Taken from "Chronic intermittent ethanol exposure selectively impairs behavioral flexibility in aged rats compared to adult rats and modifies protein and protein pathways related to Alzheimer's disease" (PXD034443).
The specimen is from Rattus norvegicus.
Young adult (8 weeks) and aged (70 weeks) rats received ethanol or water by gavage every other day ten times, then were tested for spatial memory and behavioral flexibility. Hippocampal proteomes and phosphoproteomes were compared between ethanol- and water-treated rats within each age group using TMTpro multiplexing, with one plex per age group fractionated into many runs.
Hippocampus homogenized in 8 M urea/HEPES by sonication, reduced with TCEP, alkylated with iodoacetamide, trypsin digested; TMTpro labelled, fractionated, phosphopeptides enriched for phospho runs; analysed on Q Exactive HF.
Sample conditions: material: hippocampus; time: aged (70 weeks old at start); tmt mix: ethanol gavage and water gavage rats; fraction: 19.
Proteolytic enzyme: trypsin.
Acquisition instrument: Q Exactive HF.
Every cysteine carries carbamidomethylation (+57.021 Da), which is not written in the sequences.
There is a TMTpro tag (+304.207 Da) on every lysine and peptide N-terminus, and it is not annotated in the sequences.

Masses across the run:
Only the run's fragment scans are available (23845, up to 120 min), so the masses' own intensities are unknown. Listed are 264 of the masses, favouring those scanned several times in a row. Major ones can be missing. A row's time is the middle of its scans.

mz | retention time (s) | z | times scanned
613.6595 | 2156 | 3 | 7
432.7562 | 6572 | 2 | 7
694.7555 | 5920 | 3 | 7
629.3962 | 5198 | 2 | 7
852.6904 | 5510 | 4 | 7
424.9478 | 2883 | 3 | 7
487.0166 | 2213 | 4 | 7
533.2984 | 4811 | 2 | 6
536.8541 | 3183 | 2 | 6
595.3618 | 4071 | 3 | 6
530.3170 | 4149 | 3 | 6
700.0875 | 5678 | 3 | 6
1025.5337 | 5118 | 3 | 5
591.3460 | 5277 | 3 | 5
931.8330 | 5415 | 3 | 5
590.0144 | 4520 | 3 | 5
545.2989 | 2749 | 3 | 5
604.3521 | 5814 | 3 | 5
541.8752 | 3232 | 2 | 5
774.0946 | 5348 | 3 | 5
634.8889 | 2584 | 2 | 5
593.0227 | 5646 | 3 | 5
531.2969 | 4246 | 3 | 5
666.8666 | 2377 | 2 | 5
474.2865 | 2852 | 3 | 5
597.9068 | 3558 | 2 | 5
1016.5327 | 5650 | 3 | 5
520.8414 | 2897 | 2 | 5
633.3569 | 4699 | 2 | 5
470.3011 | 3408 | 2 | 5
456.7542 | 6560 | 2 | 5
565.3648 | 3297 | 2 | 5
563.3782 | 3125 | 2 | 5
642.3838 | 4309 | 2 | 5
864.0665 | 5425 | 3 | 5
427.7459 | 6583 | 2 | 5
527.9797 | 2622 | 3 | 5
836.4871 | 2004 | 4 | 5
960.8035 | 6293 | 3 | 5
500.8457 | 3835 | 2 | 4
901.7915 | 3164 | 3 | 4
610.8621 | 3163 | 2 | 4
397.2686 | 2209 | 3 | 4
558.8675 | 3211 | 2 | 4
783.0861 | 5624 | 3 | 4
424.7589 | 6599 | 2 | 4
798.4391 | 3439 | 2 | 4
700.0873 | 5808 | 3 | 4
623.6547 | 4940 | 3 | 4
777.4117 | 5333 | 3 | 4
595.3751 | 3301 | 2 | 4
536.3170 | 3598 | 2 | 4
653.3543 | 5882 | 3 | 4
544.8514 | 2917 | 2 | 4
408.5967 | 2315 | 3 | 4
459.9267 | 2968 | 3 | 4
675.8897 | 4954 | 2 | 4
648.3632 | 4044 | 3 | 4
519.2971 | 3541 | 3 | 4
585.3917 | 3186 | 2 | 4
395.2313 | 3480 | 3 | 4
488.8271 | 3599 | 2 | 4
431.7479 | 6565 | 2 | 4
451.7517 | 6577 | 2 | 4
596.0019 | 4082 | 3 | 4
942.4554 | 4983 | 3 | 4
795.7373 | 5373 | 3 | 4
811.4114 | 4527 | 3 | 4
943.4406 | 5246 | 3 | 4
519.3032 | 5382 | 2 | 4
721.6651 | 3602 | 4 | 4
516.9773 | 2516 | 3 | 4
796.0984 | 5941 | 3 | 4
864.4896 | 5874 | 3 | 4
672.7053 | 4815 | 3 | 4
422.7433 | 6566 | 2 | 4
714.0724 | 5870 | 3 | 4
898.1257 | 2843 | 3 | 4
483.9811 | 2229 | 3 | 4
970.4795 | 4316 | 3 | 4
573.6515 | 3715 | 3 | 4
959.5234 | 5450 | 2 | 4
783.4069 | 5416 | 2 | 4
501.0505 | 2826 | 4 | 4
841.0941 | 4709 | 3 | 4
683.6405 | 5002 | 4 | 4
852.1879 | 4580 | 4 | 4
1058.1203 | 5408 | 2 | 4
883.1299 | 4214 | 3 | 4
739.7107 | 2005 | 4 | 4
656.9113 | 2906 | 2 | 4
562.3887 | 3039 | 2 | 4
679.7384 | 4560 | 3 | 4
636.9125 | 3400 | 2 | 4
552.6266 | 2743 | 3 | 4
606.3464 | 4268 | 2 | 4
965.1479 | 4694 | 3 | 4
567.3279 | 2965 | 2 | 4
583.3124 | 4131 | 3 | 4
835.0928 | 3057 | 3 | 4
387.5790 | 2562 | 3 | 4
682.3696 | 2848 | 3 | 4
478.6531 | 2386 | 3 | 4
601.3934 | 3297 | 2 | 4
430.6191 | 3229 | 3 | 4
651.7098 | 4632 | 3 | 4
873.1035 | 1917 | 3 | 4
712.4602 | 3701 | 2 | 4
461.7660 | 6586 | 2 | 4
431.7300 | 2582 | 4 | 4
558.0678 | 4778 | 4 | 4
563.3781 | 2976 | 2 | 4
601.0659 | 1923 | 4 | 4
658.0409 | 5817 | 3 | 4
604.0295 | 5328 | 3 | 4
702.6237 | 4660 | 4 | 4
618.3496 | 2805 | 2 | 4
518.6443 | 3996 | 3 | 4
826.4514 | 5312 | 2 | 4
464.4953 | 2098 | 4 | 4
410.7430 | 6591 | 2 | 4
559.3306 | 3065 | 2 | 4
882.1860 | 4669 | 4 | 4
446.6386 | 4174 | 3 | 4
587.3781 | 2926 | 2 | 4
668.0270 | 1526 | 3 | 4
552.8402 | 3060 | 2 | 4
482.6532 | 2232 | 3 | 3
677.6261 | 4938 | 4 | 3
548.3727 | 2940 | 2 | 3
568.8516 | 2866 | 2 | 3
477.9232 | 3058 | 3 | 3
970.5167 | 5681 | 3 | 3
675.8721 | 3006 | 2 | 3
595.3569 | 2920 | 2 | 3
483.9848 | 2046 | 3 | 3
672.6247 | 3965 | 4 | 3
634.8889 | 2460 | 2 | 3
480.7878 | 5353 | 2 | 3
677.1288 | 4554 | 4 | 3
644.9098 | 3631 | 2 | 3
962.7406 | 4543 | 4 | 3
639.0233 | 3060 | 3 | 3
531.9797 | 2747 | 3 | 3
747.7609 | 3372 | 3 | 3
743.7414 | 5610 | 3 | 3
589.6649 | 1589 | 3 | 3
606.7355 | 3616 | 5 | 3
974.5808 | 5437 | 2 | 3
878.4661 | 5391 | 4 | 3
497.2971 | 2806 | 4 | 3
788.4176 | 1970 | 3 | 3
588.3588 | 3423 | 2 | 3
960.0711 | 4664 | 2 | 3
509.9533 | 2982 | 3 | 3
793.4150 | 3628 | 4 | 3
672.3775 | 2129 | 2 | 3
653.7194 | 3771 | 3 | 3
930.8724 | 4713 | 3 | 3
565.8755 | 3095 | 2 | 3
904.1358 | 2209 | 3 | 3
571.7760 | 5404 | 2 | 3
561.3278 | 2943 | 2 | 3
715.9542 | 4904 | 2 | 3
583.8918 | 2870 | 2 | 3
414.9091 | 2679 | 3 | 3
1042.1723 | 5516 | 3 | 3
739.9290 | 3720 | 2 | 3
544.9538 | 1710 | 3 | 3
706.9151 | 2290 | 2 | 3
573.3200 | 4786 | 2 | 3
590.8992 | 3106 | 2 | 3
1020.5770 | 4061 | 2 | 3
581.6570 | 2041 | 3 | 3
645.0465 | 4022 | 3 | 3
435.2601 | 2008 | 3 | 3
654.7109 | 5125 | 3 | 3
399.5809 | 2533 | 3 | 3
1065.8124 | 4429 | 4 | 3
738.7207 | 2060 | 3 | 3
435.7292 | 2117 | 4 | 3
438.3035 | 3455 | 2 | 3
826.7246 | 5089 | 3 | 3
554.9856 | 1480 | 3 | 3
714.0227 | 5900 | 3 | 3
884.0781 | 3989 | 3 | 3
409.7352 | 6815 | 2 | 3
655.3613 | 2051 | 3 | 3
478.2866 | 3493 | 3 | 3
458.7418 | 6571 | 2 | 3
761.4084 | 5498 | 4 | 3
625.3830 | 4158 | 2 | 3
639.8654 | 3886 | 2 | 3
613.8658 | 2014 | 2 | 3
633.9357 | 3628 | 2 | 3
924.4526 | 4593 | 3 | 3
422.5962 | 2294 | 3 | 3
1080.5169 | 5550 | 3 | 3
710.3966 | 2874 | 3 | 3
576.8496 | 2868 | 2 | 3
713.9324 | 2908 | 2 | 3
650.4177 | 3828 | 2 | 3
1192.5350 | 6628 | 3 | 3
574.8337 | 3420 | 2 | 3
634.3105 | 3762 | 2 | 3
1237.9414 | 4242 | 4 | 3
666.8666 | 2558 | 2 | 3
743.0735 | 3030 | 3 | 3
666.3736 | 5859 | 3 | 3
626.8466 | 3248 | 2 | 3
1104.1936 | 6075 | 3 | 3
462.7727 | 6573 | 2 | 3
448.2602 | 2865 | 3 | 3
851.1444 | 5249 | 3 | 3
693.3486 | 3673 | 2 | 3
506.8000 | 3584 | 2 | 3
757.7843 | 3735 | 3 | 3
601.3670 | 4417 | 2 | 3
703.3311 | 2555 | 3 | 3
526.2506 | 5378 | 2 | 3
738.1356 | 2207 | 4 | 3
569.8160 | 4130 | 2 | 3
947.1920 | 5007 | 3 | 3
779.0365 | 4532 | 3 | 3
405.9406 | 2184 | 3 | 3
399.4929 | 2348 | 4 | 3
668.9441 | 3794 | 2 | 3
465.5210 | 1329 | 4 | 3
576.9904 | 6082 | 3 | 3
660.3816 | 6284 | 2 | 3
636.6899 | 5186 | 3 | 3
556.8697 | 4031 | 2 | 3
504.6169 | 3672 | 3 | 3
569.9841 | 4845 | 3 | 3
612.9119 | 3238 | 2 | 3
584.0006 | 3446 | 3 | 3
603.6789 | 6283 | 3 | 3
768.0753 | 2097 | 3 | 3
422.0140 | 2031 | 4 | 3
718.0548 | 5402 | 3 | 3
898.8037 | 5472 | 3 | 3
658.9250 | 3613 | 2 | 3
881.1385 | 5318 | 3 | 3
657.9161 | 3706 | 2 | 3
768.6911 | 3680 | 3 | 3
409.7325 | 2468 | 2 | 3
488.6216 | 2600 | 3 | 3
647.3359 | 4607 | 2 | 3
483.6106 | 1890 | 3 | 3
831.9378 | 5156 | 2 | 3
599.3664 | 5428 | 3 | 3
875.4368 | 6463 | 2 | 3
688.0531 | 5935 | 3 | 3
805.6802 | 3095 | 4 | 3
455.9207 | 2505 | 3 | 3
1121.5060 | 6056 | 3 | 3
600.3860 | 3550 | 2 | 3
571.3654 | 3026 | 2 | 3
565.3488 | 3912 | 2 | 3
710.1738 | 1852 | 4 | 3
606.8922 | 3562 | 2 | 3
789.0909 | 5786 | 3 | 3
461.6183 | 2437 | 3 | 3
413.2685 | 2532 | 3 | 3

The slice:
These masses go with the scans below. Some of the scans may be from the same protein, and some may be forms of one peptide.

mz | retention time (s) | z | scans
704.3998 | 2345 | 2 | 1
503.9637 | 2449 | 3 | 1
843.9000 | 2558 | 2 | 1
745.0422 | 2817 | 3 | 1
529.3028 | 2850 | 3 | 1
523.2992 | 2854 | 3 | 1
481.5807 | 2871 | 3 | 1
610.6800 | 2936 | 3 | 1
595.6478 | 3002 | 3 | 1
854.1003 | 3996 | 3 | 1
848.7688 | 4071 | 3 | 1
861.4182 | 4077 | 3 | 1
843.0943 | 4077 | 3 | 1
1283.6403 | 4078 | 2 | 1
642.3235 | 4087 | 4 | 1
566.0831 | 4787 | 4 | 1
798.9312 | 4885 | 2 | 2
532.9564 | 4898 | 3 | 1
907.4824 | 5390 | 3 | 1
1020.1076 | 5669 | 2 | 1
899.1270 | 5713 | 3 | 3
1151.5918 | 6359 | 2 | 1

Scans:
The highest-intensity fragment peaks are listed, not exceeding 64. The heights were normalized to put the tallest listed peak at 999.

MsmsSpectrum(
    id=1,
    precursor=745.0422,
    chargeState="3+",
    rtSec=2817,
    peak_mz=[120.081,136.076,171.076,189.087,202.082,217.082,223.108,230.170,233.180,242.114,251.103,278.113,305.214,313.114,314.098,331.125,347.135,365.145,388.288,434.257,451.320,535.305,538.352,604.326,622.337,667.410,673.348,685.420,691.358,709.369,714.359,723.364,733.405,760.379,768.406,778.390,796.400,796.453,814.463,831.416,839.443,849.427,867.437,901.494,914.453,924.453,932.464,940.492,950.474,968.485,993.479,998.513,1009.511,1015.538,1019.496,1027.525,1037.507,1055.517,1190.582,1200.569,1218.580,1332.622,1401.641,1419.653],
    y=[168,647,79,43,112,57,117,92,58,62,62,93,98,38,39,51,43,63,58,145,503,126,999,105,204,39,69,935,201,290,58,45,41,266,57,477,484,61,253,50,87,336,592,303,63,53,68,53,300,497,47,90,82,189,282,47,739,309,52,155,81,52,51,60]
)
Sequence: ETSSSATSYNSEFSK
Probability: 0.99
Alternatives: nothing close
Interpreted peaks:
451.32 → y1+
538.35 → y2+
685.42 → y3+
814.46 → y4+
901.49 → y5+
1015.54 → y6+
434.26 → b1+
535.31 → b2+
622.34 → b3+
709.37 → b4+
796.40 → b5+
867.44 → b6+
968.49 → b7+
1055.52 → b8+
1218.58 → b9+
1332.62 → b10+
1419.65 → b11+
667.41 → y3-H2O+
796.45 → y4-H2O+
998.51 → y6-NH3+
604.33 → b3-H2O+
691.36 → b4-H2O+
778.39 → b5-H2O+
849.43 → b6-H2O+
950.47 → b7-H2O+
1037.51 → b8-H2O+
1200.57 → b9-H2O+
1401.64 → b11-H2O+
768.41 → a5+
839.44 → a6+
940.49 → a7+
1027.53 → a8+
1190.58 → a9+
171.08 → internal-TS-H2O
189.09 → internal-TS
202.08 → internal-NS
217.08 → internal-SE
223.11 → internal-SY-CO
251.10 → internal-SY
278.11 → internal-YN
313.11 → internal-NSE-H2O
331.13 → internal-NSE
347.14 → internal-SYN-H2O
365.15 → internal-SYN
120.08 → immonium F
136.08 → immonium Y
305.21 → intact tag

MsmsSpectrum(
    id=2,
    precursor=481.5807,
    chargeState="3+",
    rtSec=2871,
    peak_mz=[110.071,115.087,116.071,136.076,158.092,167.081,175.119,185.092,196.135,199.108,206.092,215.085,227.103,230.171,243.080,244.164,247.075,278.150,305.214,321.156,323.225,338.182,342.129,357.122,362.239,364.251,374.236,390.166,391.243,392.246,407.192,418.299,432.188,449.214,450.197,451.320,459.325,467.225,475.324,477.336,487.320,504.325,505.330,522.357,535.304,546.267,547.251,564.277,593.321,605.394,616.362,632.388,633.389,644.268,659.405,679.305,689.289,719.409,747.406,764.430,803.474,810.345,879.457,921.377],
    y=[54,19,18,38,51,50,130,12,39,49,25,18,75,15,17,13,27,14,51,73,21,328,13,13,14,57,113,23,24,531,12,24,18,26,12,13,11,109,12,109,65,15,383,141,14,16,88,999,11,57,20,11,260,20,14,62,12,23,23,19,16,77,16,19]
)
Sequence: SLQMDPEYR
Probability: 0.99
Alternatives: nothing close
Interpreted peaks:
175.12 → y1+
338.18 → y2+
467.23 → y3+
564.28 → y4+
679.31 → y5+
810.35 → y6+
392.25 → b1+
505.33 → b2+
633.39 → b3+
764.43 → b4+
879.46 → b5+
158.09 → y1-NH3+
321.16 → y2-NH3+
449.21 → y3-H2O+
450.20 → y3-NH3+
546.27 → y4-H2O+
547.25 → y4-NH3+
921.38 → y7-NH3+
487.32 → b2-H2O+
616.36 → b3-NH3+
747.41 → b4-NH3+
364.25 → a1+
477.34 → a2+
605.39 → a3+
199.11 → internal-PE-CO
227.10 → internal-PE
247.08 → internal-MD
342.13 → internal-DPE
390.17 → internal-PEY
136.08 → immonium Y
305.21 → intact tag

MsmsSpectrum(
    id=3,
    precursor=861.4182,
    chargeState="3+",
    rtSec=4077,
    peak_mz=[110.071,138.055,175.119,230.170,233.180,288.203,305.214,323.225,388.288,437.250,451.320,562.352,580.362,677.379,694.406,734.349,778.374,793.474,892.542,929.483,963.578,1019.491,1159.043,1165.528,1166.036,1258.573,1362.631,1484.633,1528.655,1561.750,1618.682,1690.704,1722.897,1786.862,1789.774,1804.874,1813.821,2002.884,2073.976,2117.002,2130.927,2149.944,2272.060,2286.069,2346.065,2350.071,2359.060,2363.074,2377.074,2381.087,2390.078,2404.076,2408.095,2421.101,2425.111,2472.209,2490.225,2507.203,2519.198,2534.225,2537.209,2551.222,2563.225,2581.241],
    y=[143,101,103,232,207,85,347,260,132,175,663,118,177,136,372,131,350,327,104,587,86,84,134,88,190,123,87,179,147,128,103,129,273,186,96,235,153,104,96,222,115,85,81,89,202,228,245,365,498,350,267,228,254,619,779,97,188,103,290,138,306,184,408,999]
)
Sequence: CPTDELSLSNCAVVNEK plus a calcium ion in place of two protons (+37.947 Da), site not determined
Probability: 0.90
Alternatives: nothing close
Interpreted peaks:
451.32 → y1+
580.36 → y2+
694.41 → y3+
793.47 → y4+
892.54 → y5+
963.58 → y6+
1804.87 → y13+
778.37 → b4+
1258.57 → b8+
1690.70 → b12+
1789.77 → b13+
2002.88 → b15+
562.35 → y2-H2O+
677.38 → y3-NH3+
1786.86 → y13-H2O+
437.25 → a1+
305.21 → intact tag

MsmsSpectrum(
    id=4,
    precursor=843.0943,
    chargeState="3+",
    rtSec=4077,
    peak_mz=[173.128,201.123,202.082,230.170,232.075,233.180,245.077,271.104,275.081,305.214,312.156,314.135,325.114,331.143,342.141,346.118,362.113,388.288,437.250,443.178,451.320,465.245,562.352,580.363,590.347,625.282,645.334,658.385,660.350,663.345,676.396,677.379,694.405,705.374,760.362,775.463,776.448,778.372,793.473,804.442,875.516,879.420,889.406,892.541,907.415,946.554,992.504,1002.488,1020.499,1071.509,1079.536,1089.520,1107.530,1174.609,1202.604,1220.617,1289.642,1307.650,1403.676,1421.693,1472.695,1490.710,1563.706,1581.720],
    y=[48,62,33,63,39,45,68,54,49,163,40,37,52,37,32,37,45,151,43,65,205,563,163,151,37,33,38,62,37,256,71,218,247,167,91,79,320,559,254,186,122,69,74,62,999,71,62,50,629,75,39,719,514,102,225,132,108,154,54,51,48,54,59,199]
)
Sequence: not identified

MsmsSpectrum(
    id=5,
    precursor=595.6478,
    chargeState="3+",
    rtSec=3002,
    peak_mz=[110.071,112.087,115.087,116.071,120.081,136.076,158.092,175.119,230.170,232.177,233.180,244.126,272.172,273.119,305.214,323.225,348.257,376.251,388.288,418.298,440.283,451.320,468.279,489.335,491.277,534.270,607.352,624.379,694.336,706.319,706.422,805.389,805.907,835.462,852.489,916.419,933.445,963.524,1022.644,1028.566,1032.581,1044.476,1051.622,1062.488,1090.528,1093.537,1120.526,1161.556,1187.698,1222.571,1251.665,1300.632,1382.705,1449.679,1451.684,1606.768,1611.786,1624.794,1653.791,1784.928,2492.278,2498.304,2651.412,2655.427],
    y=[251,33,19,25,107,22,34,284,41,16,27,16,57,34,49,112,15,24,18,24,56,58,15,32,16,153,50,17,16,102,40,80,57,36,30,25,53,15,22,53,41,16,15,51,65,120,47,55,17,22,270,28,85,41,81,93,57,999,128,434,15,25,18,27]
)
Sequence: YRVEQVGDMIDR
Probability: 0.99
Alternatives: nothing close
Interpreted peaks:
175.12 → y1+
534.27 → y4+
706.32 → y6+
805.39 → y7+
933.45 → y8+
1062.49 → y9+
1161.56 → y10+
468.28 → b1+
624.38 → b2+
852.49 → b4+
1251.67 → b8+
1382.71 → b9+
805.91 → b11++
158.09 → y1-NH3+
273.12 → y2-NH3+
916.42 → y8-NH3+
1044.48 → y9-H2O+
1300.63 → y11-NH3+
607.35 → b2-NH3+
706.42 → b3-NH3+
835.46 → b4-NH3+
963.52 → b5-NH3+
440.28 → a1+
1784.93 → prec+
112.09 → immonium R-NH3
136.08 → immonium Y
305.21 → intact tag

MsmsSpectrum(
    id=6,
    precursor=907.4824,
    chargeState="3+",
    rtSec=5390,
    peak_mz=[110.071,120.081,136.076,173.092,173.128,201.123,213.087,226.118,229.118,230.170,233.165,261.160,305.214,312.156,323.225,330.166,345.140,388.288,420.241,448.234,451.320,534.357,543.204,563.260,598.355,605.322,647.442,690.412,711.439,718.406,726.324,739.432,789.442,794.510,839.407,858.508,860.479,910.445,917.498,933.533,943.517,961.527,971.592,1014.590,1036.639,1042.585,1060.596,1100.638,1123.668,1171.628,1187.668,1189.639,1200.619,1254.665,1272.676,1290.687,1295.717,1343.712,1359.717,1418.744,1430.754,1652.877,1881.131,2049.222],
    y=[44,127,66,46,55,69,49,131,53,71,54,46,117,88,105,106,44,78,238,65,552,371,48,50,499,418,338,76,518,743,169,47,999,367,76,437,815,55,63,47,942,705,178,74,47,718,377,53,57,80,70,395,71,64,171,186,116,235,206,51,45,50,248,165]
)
Sequence: N[Deamidated]GQLAATVETAGDSELFLM[Oxidation]K
Probability: 0.99
Alternatives: nothing close
Interpreted peaks:
451.32 → y1+
598.36 → y2+
711.44 → y3+
858.51 → y4+
971.59 → y5+
1100.64 → y6+
1187.67 → y7+
1359.72 → y9+
1430.75 → y10+
420.24 → b1+
605.32 → b3+
718.41 → b4+
789.44 → b5+
860.48 → b6+
961.53 → b7+
1060.60 → b8+
1189.64 → b9+
1290.69 → b10+
1418.74 → b12+
534.36 → y2-CH4SO+
647.44 → y3-CH4SO+
794.51 → y4-CH4SO+
1036.64 → y6-CH4SO+
1123.67 → y7-CH4SO+
1295.72 → y9-CH4SO+
943.52 → b7-H2O+
1042.59 → b8-H2O+
1171.63 → b9-H2O+
1272.68 → b10-H2O+
1343.71 → b11-H2O+
690.41 → a4+
933.53 → a7+
173.09 → internal-AT
173.13 → internal-TV-CO
201.12 → internal-TV
229.12 → internal-VE
233.17 → internal-LF-CO
261.16 → internal-LF
312.16 → internal-TVE-H2O
330.17 → internal-TVE
345.14 → internal-TAGD
120.08 → immonium F
305.21 → intact tag

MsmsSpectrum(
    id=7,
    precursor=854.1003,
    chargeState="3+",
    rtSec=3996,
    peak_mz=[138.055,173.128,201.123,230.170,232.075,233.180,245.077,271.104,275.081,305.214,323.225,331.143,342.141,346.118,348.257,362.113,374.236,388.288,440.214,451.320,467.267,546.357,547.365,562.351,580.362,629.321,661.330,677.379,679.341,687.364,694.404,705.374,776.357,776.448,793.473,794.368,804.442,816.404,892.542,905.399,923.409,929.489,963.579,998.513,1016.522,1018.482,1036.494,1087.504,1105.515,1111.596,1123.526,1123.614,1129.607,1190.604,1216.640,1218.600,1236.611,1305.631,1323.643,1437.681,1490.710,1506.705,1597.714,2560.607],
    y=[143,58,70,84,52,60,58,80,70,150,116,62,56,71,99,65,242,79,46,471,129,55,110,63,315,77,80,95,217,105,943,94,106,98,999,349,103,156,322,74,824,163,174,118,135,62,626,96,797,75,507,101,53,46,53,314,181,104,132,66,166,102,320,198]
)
Relative to scan 3, the neutral mass is about 21.95 Da lighter. Shared peaks include that scan's y1+, y2+, y3+, y4+, y5+ and y6+. Shifted by that mass: scan 3's b8+ to 1236.61.
Sequence: CP[Oxidation]TDELSLSNCAVVNEK
Probability: 0.75
Alternatives: something else, 0.25
Interpreted peaks:
451.32 → y1+
580.36 → y2+
694.40 → y3+
793.47 → y4+
892.54 → y5+
963.58 → y6+
1123.61 → y7+
679.34 → b3+
794.37 → b4+
923.41 → b5+
1036.49 → b6+
1123.53 → b7+
1236.61 → b8+
1323.64 → b9+
1437.68 → b10+
1597.71 → b11+
562.35 → y2-H2O+
677.38 → y3-NH3+
776.45 → y4-NH3+
661.33 → b3-H2O+
776.36 → b4-H2O+
905.40 → b5-H2O+
1018.48 → b6-H2O+
1105.52 → b7-H2O+
1218.60 → b8-H2O+
1305.63 → b9-H2O+
173.13 → internal-LS-CO
201.12 → internal-LS
232.08 → internal-CA
245.08 → internal-DE
275.08 → internal-NC
331.14 → internal-CAV
346.12 → internal-NCA
362.11 → internal-SNC
305.21 → intact tag

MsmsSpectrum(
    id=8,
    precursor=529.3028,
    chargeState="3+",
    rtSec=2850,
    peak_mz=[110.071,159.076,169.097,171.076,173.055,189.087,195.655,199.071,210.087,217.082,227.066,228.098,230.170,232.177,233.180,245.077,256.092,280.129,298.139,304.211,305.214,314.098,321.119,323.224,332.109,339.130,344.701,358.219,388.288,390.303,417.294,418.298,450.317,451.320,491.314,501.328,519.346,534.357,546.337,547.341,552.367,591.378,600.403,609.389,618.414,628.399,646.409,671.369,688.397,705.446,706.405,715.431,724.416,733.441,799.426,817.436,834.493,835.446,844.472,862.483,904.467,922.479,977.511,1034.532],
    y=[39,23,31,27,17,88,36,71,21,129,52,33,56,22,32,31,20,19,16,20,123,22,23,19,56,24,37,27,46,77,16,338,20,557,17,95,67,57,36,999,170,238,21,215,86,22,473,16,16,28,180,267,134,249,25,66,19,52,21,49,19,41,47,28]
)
Sequence: IEVSEDGTK
Probability: 0.99
Alternatives: nothing close
Interpreted peaks:
451.32 → y1+
552.37 → y2+
609.39 → y3+
724.42 → y4+
418.30 → b1+
547.34 → b2+
646.41 → b3+
733.44 → b4+
862.48 → b5+
977.51 → b6+
1034.53 → b7+
534.36 → y2-H2O+
591.38 → y3-H2O+
706.41 → y4-H2O+
835.45 → y5-H2O+
922.48 → y6-H2O+
628.40 → b3-H2O+
715.43 → b4-H2O+
844.47 → b5-H2O+
390.30 → a1+
519.35 → a2+
618.41 → a3+
705.45 → a4+
834.49 → a5+
159.08 → internal-GT
173.06 → internal-DG
189.09 → internal-SE-CO
199.07 → internal-SE-H2O
217.08 → internal-SE
227.07 → internal-ED-H2O
245.08 → internal-ED
314.10 → internal-SED-H2O
332.11 → internal-SED
305.21 → intact tag

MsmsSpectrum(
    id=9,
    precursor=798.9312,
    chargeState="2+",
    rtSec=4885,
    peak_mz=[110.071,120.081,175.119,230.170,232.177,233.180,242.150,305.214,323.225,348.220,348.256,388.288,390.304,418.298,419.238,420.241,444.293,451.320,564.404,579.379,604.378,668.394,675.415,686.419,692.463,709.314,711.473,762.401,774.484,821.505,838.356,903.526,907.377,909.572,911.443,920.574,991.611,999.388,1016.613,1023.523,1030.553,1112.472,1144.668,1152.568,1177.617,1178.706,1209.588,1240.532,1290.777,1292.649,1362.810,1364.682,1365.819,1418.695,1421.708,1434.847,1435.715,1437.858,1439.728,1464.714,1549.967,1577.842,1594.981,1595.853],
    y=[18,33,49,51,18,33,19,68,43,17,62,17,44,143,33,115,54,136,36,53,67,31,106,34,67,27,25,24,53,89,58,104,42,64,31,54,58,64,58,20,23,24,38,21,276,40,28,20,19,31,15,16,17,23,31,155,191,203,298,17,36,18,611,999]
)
Sequence: N[Deamidated]FSGAELEGLVR
Probability: 0.65
Alternatives: something else, 0.35
Interpreted peaks:
175.12 → y1+
444.29 → y4+
686.42 → y6+
1030.55 → y10+
1177.62 → y11+
420.24 → b1+
911.44 → b6+
120.08 → immonium F
305.21 → intact tag

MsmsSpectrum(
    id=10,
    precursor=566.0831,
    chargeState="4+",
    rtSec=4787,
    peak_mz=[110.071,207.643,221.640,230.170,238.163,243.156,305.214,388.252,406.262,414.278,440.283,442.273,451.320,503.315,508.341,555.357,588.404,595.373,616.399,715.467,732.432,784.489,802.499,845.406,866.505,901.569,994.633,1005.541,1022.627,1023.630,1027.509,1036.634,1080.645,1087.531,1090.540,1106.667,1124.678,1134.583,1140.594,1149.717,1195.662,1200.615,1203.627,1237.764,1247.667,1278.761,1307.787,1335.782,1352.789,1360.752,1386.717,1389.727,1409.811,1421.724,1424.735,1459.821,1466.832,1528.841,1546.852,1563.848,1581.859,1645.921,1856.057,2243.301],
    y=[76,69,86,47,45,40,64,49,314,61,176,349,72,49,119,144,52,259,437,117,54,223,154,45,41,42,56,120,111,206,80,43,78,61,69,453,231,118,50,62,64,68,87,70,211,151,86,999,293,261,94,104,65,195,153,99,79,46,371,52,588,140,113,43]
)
Sequence: TPLVSVLLEGPPHSGK + a sodium ion in place of a proton (+21.982 Da) (site open)
Probability: 0.90
Alternatives: nothing close
Interpreted peaks:
451.32 → y1+
508.34 → y2+
595.37 → y3+
732.43 → y4+
1134.58 → y8+
1247.67 → y9+
1360.75 → y10+
1459.82 → y11+
1546.85 → y12+
1645.92 → y13+
1856.06 → y15+
406.26 → b1+
503.32 → b2+
616.40 → b3+
715.47 → b4+
802.50 → b5+
901.57 → b6+
1278.76 → b9+
1335.78 → b10+
1528.84 → y12-H2O+
784.49 → b5-H2O+
588.40 → a3+
1307.79 → a10+
110.07 → immonium H
305.21 → intact tag

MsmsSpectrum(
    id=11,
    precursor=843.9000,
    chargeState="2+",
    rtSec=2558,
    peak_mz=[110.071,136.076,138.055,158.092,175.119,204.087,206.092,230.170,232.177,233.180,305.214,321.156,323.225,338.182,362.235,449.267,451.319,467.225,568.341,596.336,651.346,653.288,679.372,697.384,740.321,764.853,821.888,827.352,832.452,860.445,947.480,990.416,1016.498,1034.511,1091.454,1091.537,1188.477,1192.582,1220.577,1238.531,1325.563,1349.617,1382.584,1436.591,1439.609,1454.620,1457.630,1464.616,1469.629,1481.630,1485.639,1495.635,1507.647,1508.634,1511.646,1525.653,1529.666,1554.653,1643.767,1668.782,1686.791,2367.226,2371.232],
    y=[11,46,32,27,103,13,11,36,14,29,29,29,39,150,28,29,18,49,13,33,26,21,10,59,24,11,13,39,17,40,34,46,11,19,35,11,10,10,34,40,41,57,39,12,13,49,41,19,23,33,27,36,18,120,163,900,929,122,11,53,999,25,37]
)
Sequence: GSFTYSSGEEYR
Probability: 0.99
Alternatives: nothing close
Interpreted peaks:
175.12 → y1+
338.18 → y2+
467.23 → y3+
653.29 → y5+
740.32 → y6+
827.35 → y7+
990.42 → y8+
1091.45 → y9+
1238.53 → y10+
1325.56 → y11+
362.24 → b1+
449.27 → b2+
596.34 → b3+
697.38 → b4+
860.45 → b5+
947.48 → b6+
1034.51 → b7+
1091.54 → b8+
1220.58 → b9+
1349.62 → b10+
158.09 → y1-NH3+
321.16 → y2-NH3+
679.37 → b4-H2O+
1016.50 → b7-H2O+
568.34 → a3+
832.45 → a5+
1192.58 → a9+
1686.79 → prec+
136.08 → immonium Y
305.21 → intact tag

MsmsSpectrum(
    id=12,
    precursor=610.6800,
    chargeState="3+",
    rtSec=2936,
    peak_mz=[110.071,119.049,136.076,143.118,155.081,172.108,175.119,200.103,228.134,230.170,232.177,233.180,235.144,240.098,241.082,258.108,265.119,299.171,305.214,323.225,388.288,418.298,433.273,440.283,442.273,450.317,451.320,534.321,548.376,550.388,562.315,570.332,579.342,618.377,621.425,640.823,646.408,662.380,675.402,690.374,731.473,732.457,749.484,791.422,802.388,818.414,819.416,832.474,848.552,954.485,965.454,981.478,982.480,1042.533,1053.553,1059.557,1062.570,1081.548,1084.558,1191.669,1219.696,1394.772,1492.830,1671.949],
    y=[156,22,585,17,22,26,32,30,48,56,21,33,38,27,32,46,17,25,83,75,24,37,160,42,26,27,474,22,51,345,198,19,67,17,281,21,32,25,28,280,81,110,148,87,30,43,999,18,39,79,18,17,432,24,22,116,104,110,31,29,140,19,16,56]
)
Sequence: QEQEYVQAVK
Probability: 0.99
Alternatives: nothing close
Interpreted peaks:
451.32 → y1+
550.39 → y2+
621.43 → y3+
749.48 → y4+
848.55 → y5+
433.27 → b1+
562.32 → b2+
690.37 → b3+
819.42 → b4+
982.48 → b5+
1081.55 → b6+
731.47 → y4-H2O+
732.46 → y4-NH3+
802.39 → b4-NH3+
965.45 → b5-NH3+
534.32 → a2+
662.38 → a3+
791.42 → a4+
954.49 → a5+
1053.55 → a6+
172.11 → internal-QA-CO
200.10 → internal-QA
228.13 → internal-VQ
240.10 → internal-EQ-H2O
258.11 → internal-EQ
299.17 → internal-VQA
136.08 → immonium Y
305.21 → intact tag

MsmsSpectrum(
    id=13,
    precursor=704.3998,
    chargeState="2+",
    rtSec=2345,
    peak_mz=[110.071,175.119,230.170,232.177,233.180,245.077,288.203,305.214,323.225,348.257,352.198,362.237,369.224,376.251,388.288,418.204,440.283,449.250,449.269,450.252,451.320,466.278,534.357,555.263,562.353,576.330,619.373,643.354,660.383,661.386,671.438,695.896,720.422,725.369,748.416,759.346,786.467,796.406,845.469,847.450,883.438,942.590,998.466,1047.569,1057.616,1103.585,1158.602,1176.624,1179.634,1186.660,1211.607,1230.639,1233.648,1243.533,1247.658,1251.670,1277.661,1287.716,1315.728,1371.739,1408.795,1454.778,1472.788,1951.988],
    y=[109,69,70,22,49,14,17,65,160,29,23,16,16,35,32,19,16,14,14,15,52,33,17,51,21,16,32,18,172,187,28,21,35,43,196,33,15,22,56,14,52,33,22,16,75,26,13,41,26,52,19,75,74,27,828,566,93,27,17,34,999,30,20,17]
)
Sequence: GSLGEPPPPPR
Probability: 0.90
Alternatives: nothing close
Interpreted peaks:
175.12 → y1+
369.22 → y3+
466.28 → y4+
660.38 → y6+
362.24 → b1+
449.27 → b2+
562.35 → b3+
619.37 → b4+
748.42 → b5+
845.47 → b6+
352.20 → y3-NH3+
449.25 → y4-NH3+
643.35 → y6-NH3+
534.36 → a3+
720.42 → a5+
305.21 → intact tag

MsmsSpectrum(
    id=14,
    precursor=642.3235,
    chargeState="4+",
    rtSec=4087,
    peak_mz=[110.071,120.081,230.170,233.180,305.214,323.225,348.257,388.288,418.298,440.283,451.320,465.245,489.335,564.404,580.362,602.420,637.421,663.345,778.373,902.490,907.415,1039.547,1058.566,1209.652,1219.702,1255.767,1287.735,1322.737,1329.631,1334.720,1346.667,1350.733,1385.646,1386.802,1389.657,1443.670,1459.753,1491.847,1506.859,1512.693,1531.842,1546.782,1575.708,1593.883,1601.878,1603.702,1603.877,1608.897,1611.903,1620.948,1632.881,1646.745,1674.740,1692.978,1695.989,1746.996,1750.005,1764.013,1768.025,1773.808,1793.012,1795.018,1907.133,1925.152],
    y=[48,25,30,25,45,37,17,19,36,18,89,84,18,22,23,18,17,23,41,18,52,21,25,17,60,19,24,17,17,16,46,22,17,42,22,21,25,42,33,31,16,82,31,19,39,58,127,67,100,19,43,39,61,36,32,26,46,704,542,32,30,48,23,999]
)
Sequence: no reliable match

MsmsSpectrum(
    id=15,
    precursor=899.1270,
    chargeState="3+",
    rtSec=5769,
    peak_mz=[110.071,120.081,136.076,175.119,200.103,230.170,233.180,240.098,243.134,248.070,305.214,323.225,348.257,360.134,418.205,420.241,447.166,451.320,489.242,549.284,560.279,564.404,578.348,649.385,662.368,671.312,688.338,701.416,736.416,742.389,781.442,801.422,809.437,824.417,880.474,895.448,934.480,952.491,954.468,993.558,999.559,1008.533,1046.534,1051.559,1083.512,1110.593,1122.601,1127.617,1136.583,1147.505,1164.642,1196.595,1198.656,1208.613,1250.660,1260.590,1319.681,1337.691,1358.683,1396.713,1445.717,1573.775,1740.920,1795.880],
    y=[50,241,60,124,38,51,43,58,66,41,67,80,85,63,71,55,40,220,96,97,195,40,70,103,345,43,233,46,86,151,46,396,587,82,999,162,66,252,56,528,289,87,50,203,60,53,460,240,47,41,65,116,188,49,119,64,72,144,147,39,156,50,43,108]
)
Sequence: DELFALEQSCAQVVLQAANER
Probability: 0.99
Alternatives: nothing close
Interpreted peaks:
175.12 → y1+
418.21 → y3+
489.24 → y4+
560.28 → y5+
688.34 → y6+
801.42 → y7+
999.56 → y9+
1127.62 → y10+
1198.66 → y11+
1358.68 → y12+
1445.72 → y13+
1573.78 → y14+
420.24 → b1+
549.28 → b2+
662.37 → b3+
809.44 → b4+
880.47 → b5+
993.56 → b6+
1122.60 → b7+
1250.66 → b8+
1337.69 → b9+
1795.88 → b13+
671.31 → y6-NH3+
1110.59 → y10-NH3+
1319.68 → b9-H2O+
781.44 → a4+
200.10 → internal-AQ
243.13 → internal-EL
248.07 → internal-SC
360.13 → internal-CAQ
447.17 → internal-QSCA
120.08 → immonium F
305.21 → intact tag

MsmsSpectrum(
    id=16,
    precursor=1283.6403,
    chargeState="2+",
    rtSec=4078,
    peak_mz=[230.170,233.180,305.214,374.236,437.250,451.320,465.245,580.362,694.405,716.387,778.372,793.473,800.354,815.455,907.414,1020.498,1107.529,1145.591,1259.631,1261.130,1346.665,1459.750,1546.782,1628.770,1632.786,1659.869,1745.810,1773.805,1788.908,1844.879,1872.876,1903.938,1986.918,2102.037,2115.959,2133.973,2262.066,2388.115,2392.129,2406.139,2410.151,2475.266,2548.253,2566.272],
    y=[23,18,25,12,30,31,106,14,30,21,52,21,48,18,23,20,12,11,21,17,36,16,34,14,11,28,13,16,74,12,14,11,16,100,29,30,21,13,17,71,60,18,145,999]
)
Sequence: unidentified

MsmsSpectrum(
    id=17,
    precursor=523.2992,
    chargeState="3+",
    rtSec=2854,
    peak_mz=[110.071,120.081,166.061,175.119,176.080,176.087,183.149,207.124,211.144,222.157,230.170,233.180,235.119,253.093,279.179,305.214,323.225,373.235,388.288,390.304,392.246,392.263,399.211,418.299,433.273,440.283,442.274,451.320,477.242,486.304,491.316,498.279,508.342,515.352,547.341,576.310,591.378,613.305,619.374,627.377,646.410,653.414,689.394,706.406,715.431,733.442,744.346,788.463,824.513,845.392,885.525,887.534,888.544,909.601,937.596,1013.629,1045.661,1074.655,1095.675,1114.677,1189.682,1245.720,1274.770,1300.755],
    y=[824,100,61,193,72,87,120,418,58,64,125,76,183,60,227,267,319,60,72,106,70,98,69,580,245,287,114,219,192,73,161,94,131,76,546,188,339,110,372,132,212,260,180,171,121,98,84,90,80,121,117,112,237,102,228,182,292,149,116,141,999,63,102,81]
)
Against scan 8, the neutral mass is about 18.01 Da lighter. Recurring here: that scan's b1+, b2+, b3+, b4+ and y1+. Moved by the same mass: that scan's y3+ to 591.38, y4+ to 706.41.
Sequence: IEVSEDGT[Dehydrated]K
Probability: 0.85
Alternatives: something else, 0.15
Interpreted peaks:
451.32 → y1+
591.38 → y3+
706.41 → y4+
418.30 → b1+
547.34 → b2+
646.41 → b3+
733.44 → b4+
715.43 → b4-H2O+
390.30 → a1+
305.21 → intact tag

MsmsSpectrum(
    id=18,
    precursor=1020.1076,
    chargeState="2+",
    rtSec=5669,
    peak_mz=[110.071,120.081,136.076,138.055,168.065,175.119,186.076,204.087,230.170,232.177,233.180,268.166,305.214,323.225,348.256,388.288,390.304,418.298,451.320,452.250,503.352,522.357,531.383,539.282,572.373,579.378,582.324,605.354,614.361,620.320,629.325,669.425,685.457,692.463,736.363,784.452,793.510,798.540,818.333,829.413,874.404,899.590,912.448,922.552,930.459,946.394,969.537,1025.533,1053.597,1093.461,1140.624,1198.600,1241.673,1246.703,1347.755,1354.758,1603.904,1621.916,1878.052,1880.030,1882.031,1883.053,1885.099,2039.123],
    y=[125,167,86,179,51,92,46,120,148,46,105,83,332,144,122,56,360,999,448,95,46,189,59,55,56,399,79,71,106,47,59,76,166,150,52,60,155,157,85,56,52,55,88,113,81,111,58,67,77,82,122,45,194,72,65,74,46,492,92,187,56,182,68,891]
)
Sequence: LPGLITSMETIGAK
Probability: 0.99
Alternatives: nothing close
Interpreted peaks:
451.32 → y1+
522.36 → y2+
579.38 → y3+
692.46 → y4+
793.51 → y5+
922.55 → y6+
1053.60 → y7+
1140.62 → y8+
1241.67 → y9+
1354.76 → y10+
1621.92 → y13+
418.30 → b1+
572.37 → b3+
685.46 → b4+
798.54 → b5+
899.59 → b6+
1246.70 → b9+
1347.76 → b10+
1603.90 → y13-H2O+
390.30 → a1+
268.17 → internal-PGL
305.21 → intact tag

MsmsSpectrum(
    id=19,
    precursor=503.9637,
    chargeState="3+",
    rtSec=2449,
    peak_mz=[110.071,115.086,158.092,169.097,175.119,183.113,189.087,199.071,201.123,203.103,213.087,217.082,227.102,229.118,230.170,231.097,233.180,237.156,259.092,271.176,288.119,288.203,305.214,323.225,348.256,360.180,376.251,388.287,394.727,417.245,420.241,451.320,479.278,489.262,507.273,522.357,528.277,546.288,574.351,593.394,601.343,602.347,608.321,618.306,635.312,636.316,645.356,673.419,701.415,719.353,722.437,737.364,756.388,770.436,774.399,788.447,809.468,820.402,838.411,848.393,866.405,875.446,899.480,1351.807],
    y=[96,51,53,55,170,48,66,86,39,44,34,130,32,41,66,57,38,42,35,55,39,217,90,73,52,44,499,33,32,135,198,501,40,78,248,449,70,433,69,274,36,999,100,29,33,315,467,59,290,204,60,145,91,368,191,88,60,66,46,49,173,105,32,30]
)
Sequence: APEVSEAAK
Probability: 0.99
Alternatives: nothing close
Interpreted peaks:
451.32 → y1+
522.36 → y2+
593.39 → y3+
722.44 → y4+
809.47 → y5+
376.25 → b1+
602.35 → b3+
701.42 → b4+
788.45 → b5+
770.44 → b5-H2O+
899.48 → b6-H2O+
348.26 → a1+
574.35 → a3+
673.42 → a4+
189.09 → internal-SE-CO
199.07 → internal-SE-H2O
201.12 → internal-EV-CO
217.08 → internal-SE
227.10 → internal-PE
229.12 → internal-EV
288.12 → internal-SEA
305.21 → intact tag

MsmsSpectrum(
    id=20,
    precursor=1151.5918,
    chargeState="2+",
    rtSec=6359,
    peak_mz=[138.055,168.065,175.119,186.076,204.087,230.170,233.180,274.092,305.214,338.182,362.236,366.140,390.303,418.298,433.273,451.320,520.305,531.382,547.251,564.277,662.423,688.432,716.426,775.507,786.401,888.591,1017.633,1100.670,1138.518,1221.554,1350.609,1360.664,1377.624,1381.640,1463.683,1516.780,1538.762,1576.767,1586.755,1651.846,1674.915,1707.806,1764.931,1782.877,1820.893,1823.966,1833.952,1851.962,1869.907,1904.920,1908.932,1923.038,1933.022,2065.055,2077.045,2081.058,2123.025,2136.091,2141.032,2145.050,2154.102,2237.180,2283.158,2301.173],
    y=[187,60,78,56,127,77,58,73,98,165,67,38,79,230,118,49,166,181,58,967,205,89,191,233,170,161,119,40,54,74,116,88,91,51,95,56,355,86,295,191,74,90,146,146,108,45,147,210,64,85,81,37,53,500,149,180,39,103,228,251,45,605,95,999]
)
Relative to scan 2, the neutral mass is about 859.45 Da heavier. Recurring here: scan 2's y1+, y2+ and y4+.
Sequence: LLMLIEM[Oxidation]SLQMDPEYR
Probability: 0.95
Alternatives: nothing close
Interpreted peaks:
175.12 → y1+
338.18 → y2+
564.28 → y4+
1138.52 → y9+
418.30 → b1+
531.38 → b2+
662.42 → b3+
775.51 → b4+
888.59 → b5+
1017.63 → b6+
547.25 → y4-NH3+
1221.55 → y10-CH4SO+
1463.68 → y12-CH4SO+
1576.77 → y13-CH4SO+
1707.81 → y14-CH4SO+
1820.89 → y15-CH4SO+
1100.67 → b7-CH4SO+
1674.92 → b12-CH4SO+
390.30 → a1+
305.21 → intact tag

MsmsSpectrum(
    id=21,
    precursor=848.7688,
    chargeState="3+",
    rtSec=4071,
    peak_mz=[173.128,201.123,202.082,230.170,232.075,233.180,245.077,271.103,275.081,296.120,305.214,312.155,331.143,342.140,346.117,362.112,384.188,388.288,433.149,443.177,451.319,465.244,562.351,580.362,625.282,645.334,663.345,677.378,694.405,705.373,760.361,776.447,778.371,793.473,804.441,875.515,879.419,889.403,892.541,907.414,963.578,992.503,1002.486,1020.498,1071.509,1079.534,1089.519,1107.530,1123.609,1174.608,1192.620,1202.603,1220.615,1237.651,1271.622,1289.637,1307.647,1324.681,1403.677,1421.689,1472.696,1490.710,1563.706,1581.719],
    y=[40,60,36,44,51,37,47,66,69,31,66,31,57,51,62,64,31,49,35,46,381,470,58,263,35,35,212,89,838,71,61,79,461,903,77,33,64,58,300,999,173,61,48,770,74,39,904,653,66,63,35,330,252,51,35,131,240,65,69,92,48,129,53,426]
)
Against scan 3, this peptide measures about 37.95 Da lighter. Recurring here: scan 3's b4+, y1+, y2+, y3+, y4+, y5+ and y6+. Moved by the same mass: that scan's b8+ to 1220.62.
Sequence: CPTDELSLSNCAVVNEK
Probability: 0.99
Alternatives: nothing close
Interpreted peaks:
451.32 → y1+
580.36 → y2+
694.41 → y3+
793.47 → y4+
892.54 → y5+
963.58 → y6+
1123.61 → y7+
1237.65 → y8+
1324.68 → y9+
465.24 → b1+
663.35 → b3+
778.37 → b4+
907.41 → b5+
1020.50 → b6+
1107.53 → b7+
1220.62 → b8+
1307.65 → b9+
1421.69 → b10+
1581.72 → b11+
562.35 → y2-H2O+
677.38 → y3-NH3+
776.45 → y4-NH3+
875.52 → y5-NH3+
645.33 → b3-H2O+
760.36 → b4-H2O+
889.40 → b5-H2O+
1002.49 → b6-H2O+
1089.52 → b7-H2O+
1202.60 → b8-H2O+
1289.64 → b9-H2O+
1403.68 → b10-H2O+
1563.71 → b11-H2O+
879.42 → a5+
992.50 → a6+
1079.53 → a7+
1192.62 → a8+
173.13 → internal-LS-CO
201.12 → internal-LS
202.08 → internal-SN
232.08 → internal-CA
245.08 → internal-DE
275.08 → internal-NC
331.14 → internal-CAV
346.12 → internal-NCA
362.11 → internal-SNC
433.15 → internal-SNCA
443.18 → internal-PTDE
305.21 → intact tag

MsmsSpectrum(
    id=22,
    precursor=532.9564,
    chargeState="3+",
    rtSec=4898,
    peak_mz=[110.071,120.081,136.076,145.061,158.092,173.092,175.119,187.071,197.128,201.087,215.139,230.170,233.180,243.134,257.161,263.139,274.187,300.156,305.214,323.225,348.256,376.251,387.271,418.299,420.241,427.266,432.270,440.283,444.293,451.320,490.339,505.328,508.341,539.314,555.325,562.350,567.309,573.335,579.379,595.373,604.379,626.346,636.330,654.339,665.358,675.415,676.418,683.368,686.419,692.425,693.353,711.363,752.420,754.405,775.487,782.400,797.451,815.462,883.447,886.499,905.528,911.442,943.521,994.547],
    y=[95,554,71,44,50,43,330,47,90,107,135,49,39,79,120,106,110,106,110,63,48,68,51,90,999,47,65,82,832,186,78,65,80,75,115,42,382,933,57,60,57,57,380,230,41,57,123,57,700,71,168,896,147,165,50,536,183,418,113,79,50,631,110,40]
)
Sequence: N[Deamidated]FSGAELEGLVR
Probability: 0.99
Alternatives: nothing close
Interpreted peaks:
175.12 → y1+
274.19 → y2+
387.27 → y3+
444.29 → y4+
573.34 → y5+
686.42 → y6+
815.46 → y7+
886.50 → y8+
943.52 → y9+
420.24 → b1+
567.31 → b2+
654.34 → b3+
711.36 → b4+
782.40 → b5+
911.44 → b6+
158.09 → y1-NH3+
257.16 → y2-NH3+
427.27 → y4-NH3+
555.33 → y5-H2O+
797.45 → y7-H2O+
636.33 → b3-H2O+
693.35 → b4-H2O+
539.31 → a2+
626.35 → a3+
683.37 → a4+
754.41 → a5+
883.45 → a6+
145.06 → internal-SG
173.09 → internal-AE-CO
187.07 → internal-EG
201.09 → internal-AE
215.14 → internal-EL-CO
243.13 → internal-EL
300.16 → internal-LEG
120.08 → immonium F
305.21 → intact tag

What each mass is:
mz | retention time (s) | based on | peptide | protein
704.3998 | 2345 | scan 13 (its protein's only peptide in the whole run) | GSLGEPPPPPR | Mapk8ip1 (rests on one peptide)
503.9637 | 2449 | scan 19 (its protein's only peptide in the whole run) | APEVSEAAK | Maged2 (rests on one peptide)
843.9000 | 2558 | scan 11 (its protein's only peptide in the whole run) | GSFTYSSGEEYR | Morn4 (rests on one peptide)
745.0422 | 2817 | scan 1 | ETSSSATSYNSEFSK | Exoc7
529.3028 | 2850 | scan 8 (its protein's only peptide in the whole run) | IEVSEDGTK | Serpine2 (rests on one peptide)
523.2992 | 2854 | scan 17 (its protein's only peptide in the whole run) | IEVSEDGT[Dehydrated]K | Serpine2 (rests on one peptide)
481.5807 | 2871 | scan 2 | SLQMDPEYR | Nsf
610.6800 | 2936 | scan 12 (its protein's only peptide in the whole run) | QEQEYVQAVK | Anxa1 (rests on one peptide)
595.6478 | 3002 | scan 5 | YRVEQVGDMIDR | Exoc7
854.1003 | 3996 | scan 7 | CP[Oxidation]TDELSLSNCAVVNEK (uncertain) | Nsf, if the peptide is right
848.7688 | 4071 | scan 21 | CPTDELSLSNCAVVNEK | Nsf
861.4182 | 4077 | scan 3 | CPTDELSLSNCAVVNEK + a calcium ion in place of two protons (+37.947 Da) (site open) | Nsf
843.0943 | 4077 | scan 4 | unlabelled | -
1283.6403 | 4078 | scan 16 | unlabelled | -
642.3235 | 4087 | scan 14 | unlabelled | -
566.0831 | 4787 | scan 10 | TPLVSVLLEGPPHSGK with a sodium ion in place of a proton (+21.982 Da); the site is not settled | Nsf
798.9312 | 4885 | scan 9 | N[Deamidated]FSGAELEGLVR (uncertain) | Nsf, if the peptide is right
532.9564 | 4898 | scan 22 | N[Deamidated]FSGAELEGLVR | Nsf
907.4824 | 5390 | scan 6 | N[Deamidated]GQLAATVETAGDSELFLM[Oxidation]K | Fscn1
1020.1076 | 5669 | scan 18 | LPGLITSMETIGAK | Exoc7
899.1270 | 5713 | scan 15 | DELFALEQSCAQVVLQAANER | Fscn1
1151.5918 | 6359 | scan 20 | LLMLIEM[Oxidation]SLQMDPEYR | Nsf

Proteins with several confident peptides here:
- Scans 1, 5 and 18: 3 peptides of Exocyst complex component 7 (Exoc7, O54922). These scans cover residues 379-392, 446-460 and 636-647 of its 653 residues.
- Scans 2, 3, 10, 20, 21 and 22: 5 peptides of Vesicle-fusing ATPase (Nsf, Q9QUL6). These scans cover residues 11-27, 435-446, 534-549 and 710-725 of its 744 residues. Scans 7 and 9 may belong here too.
- Scans 6 and 15: 2 peptides of Fascin (Fscn1, P85845). These scans cover residues 251-271 and 360-379 of its 493 residues.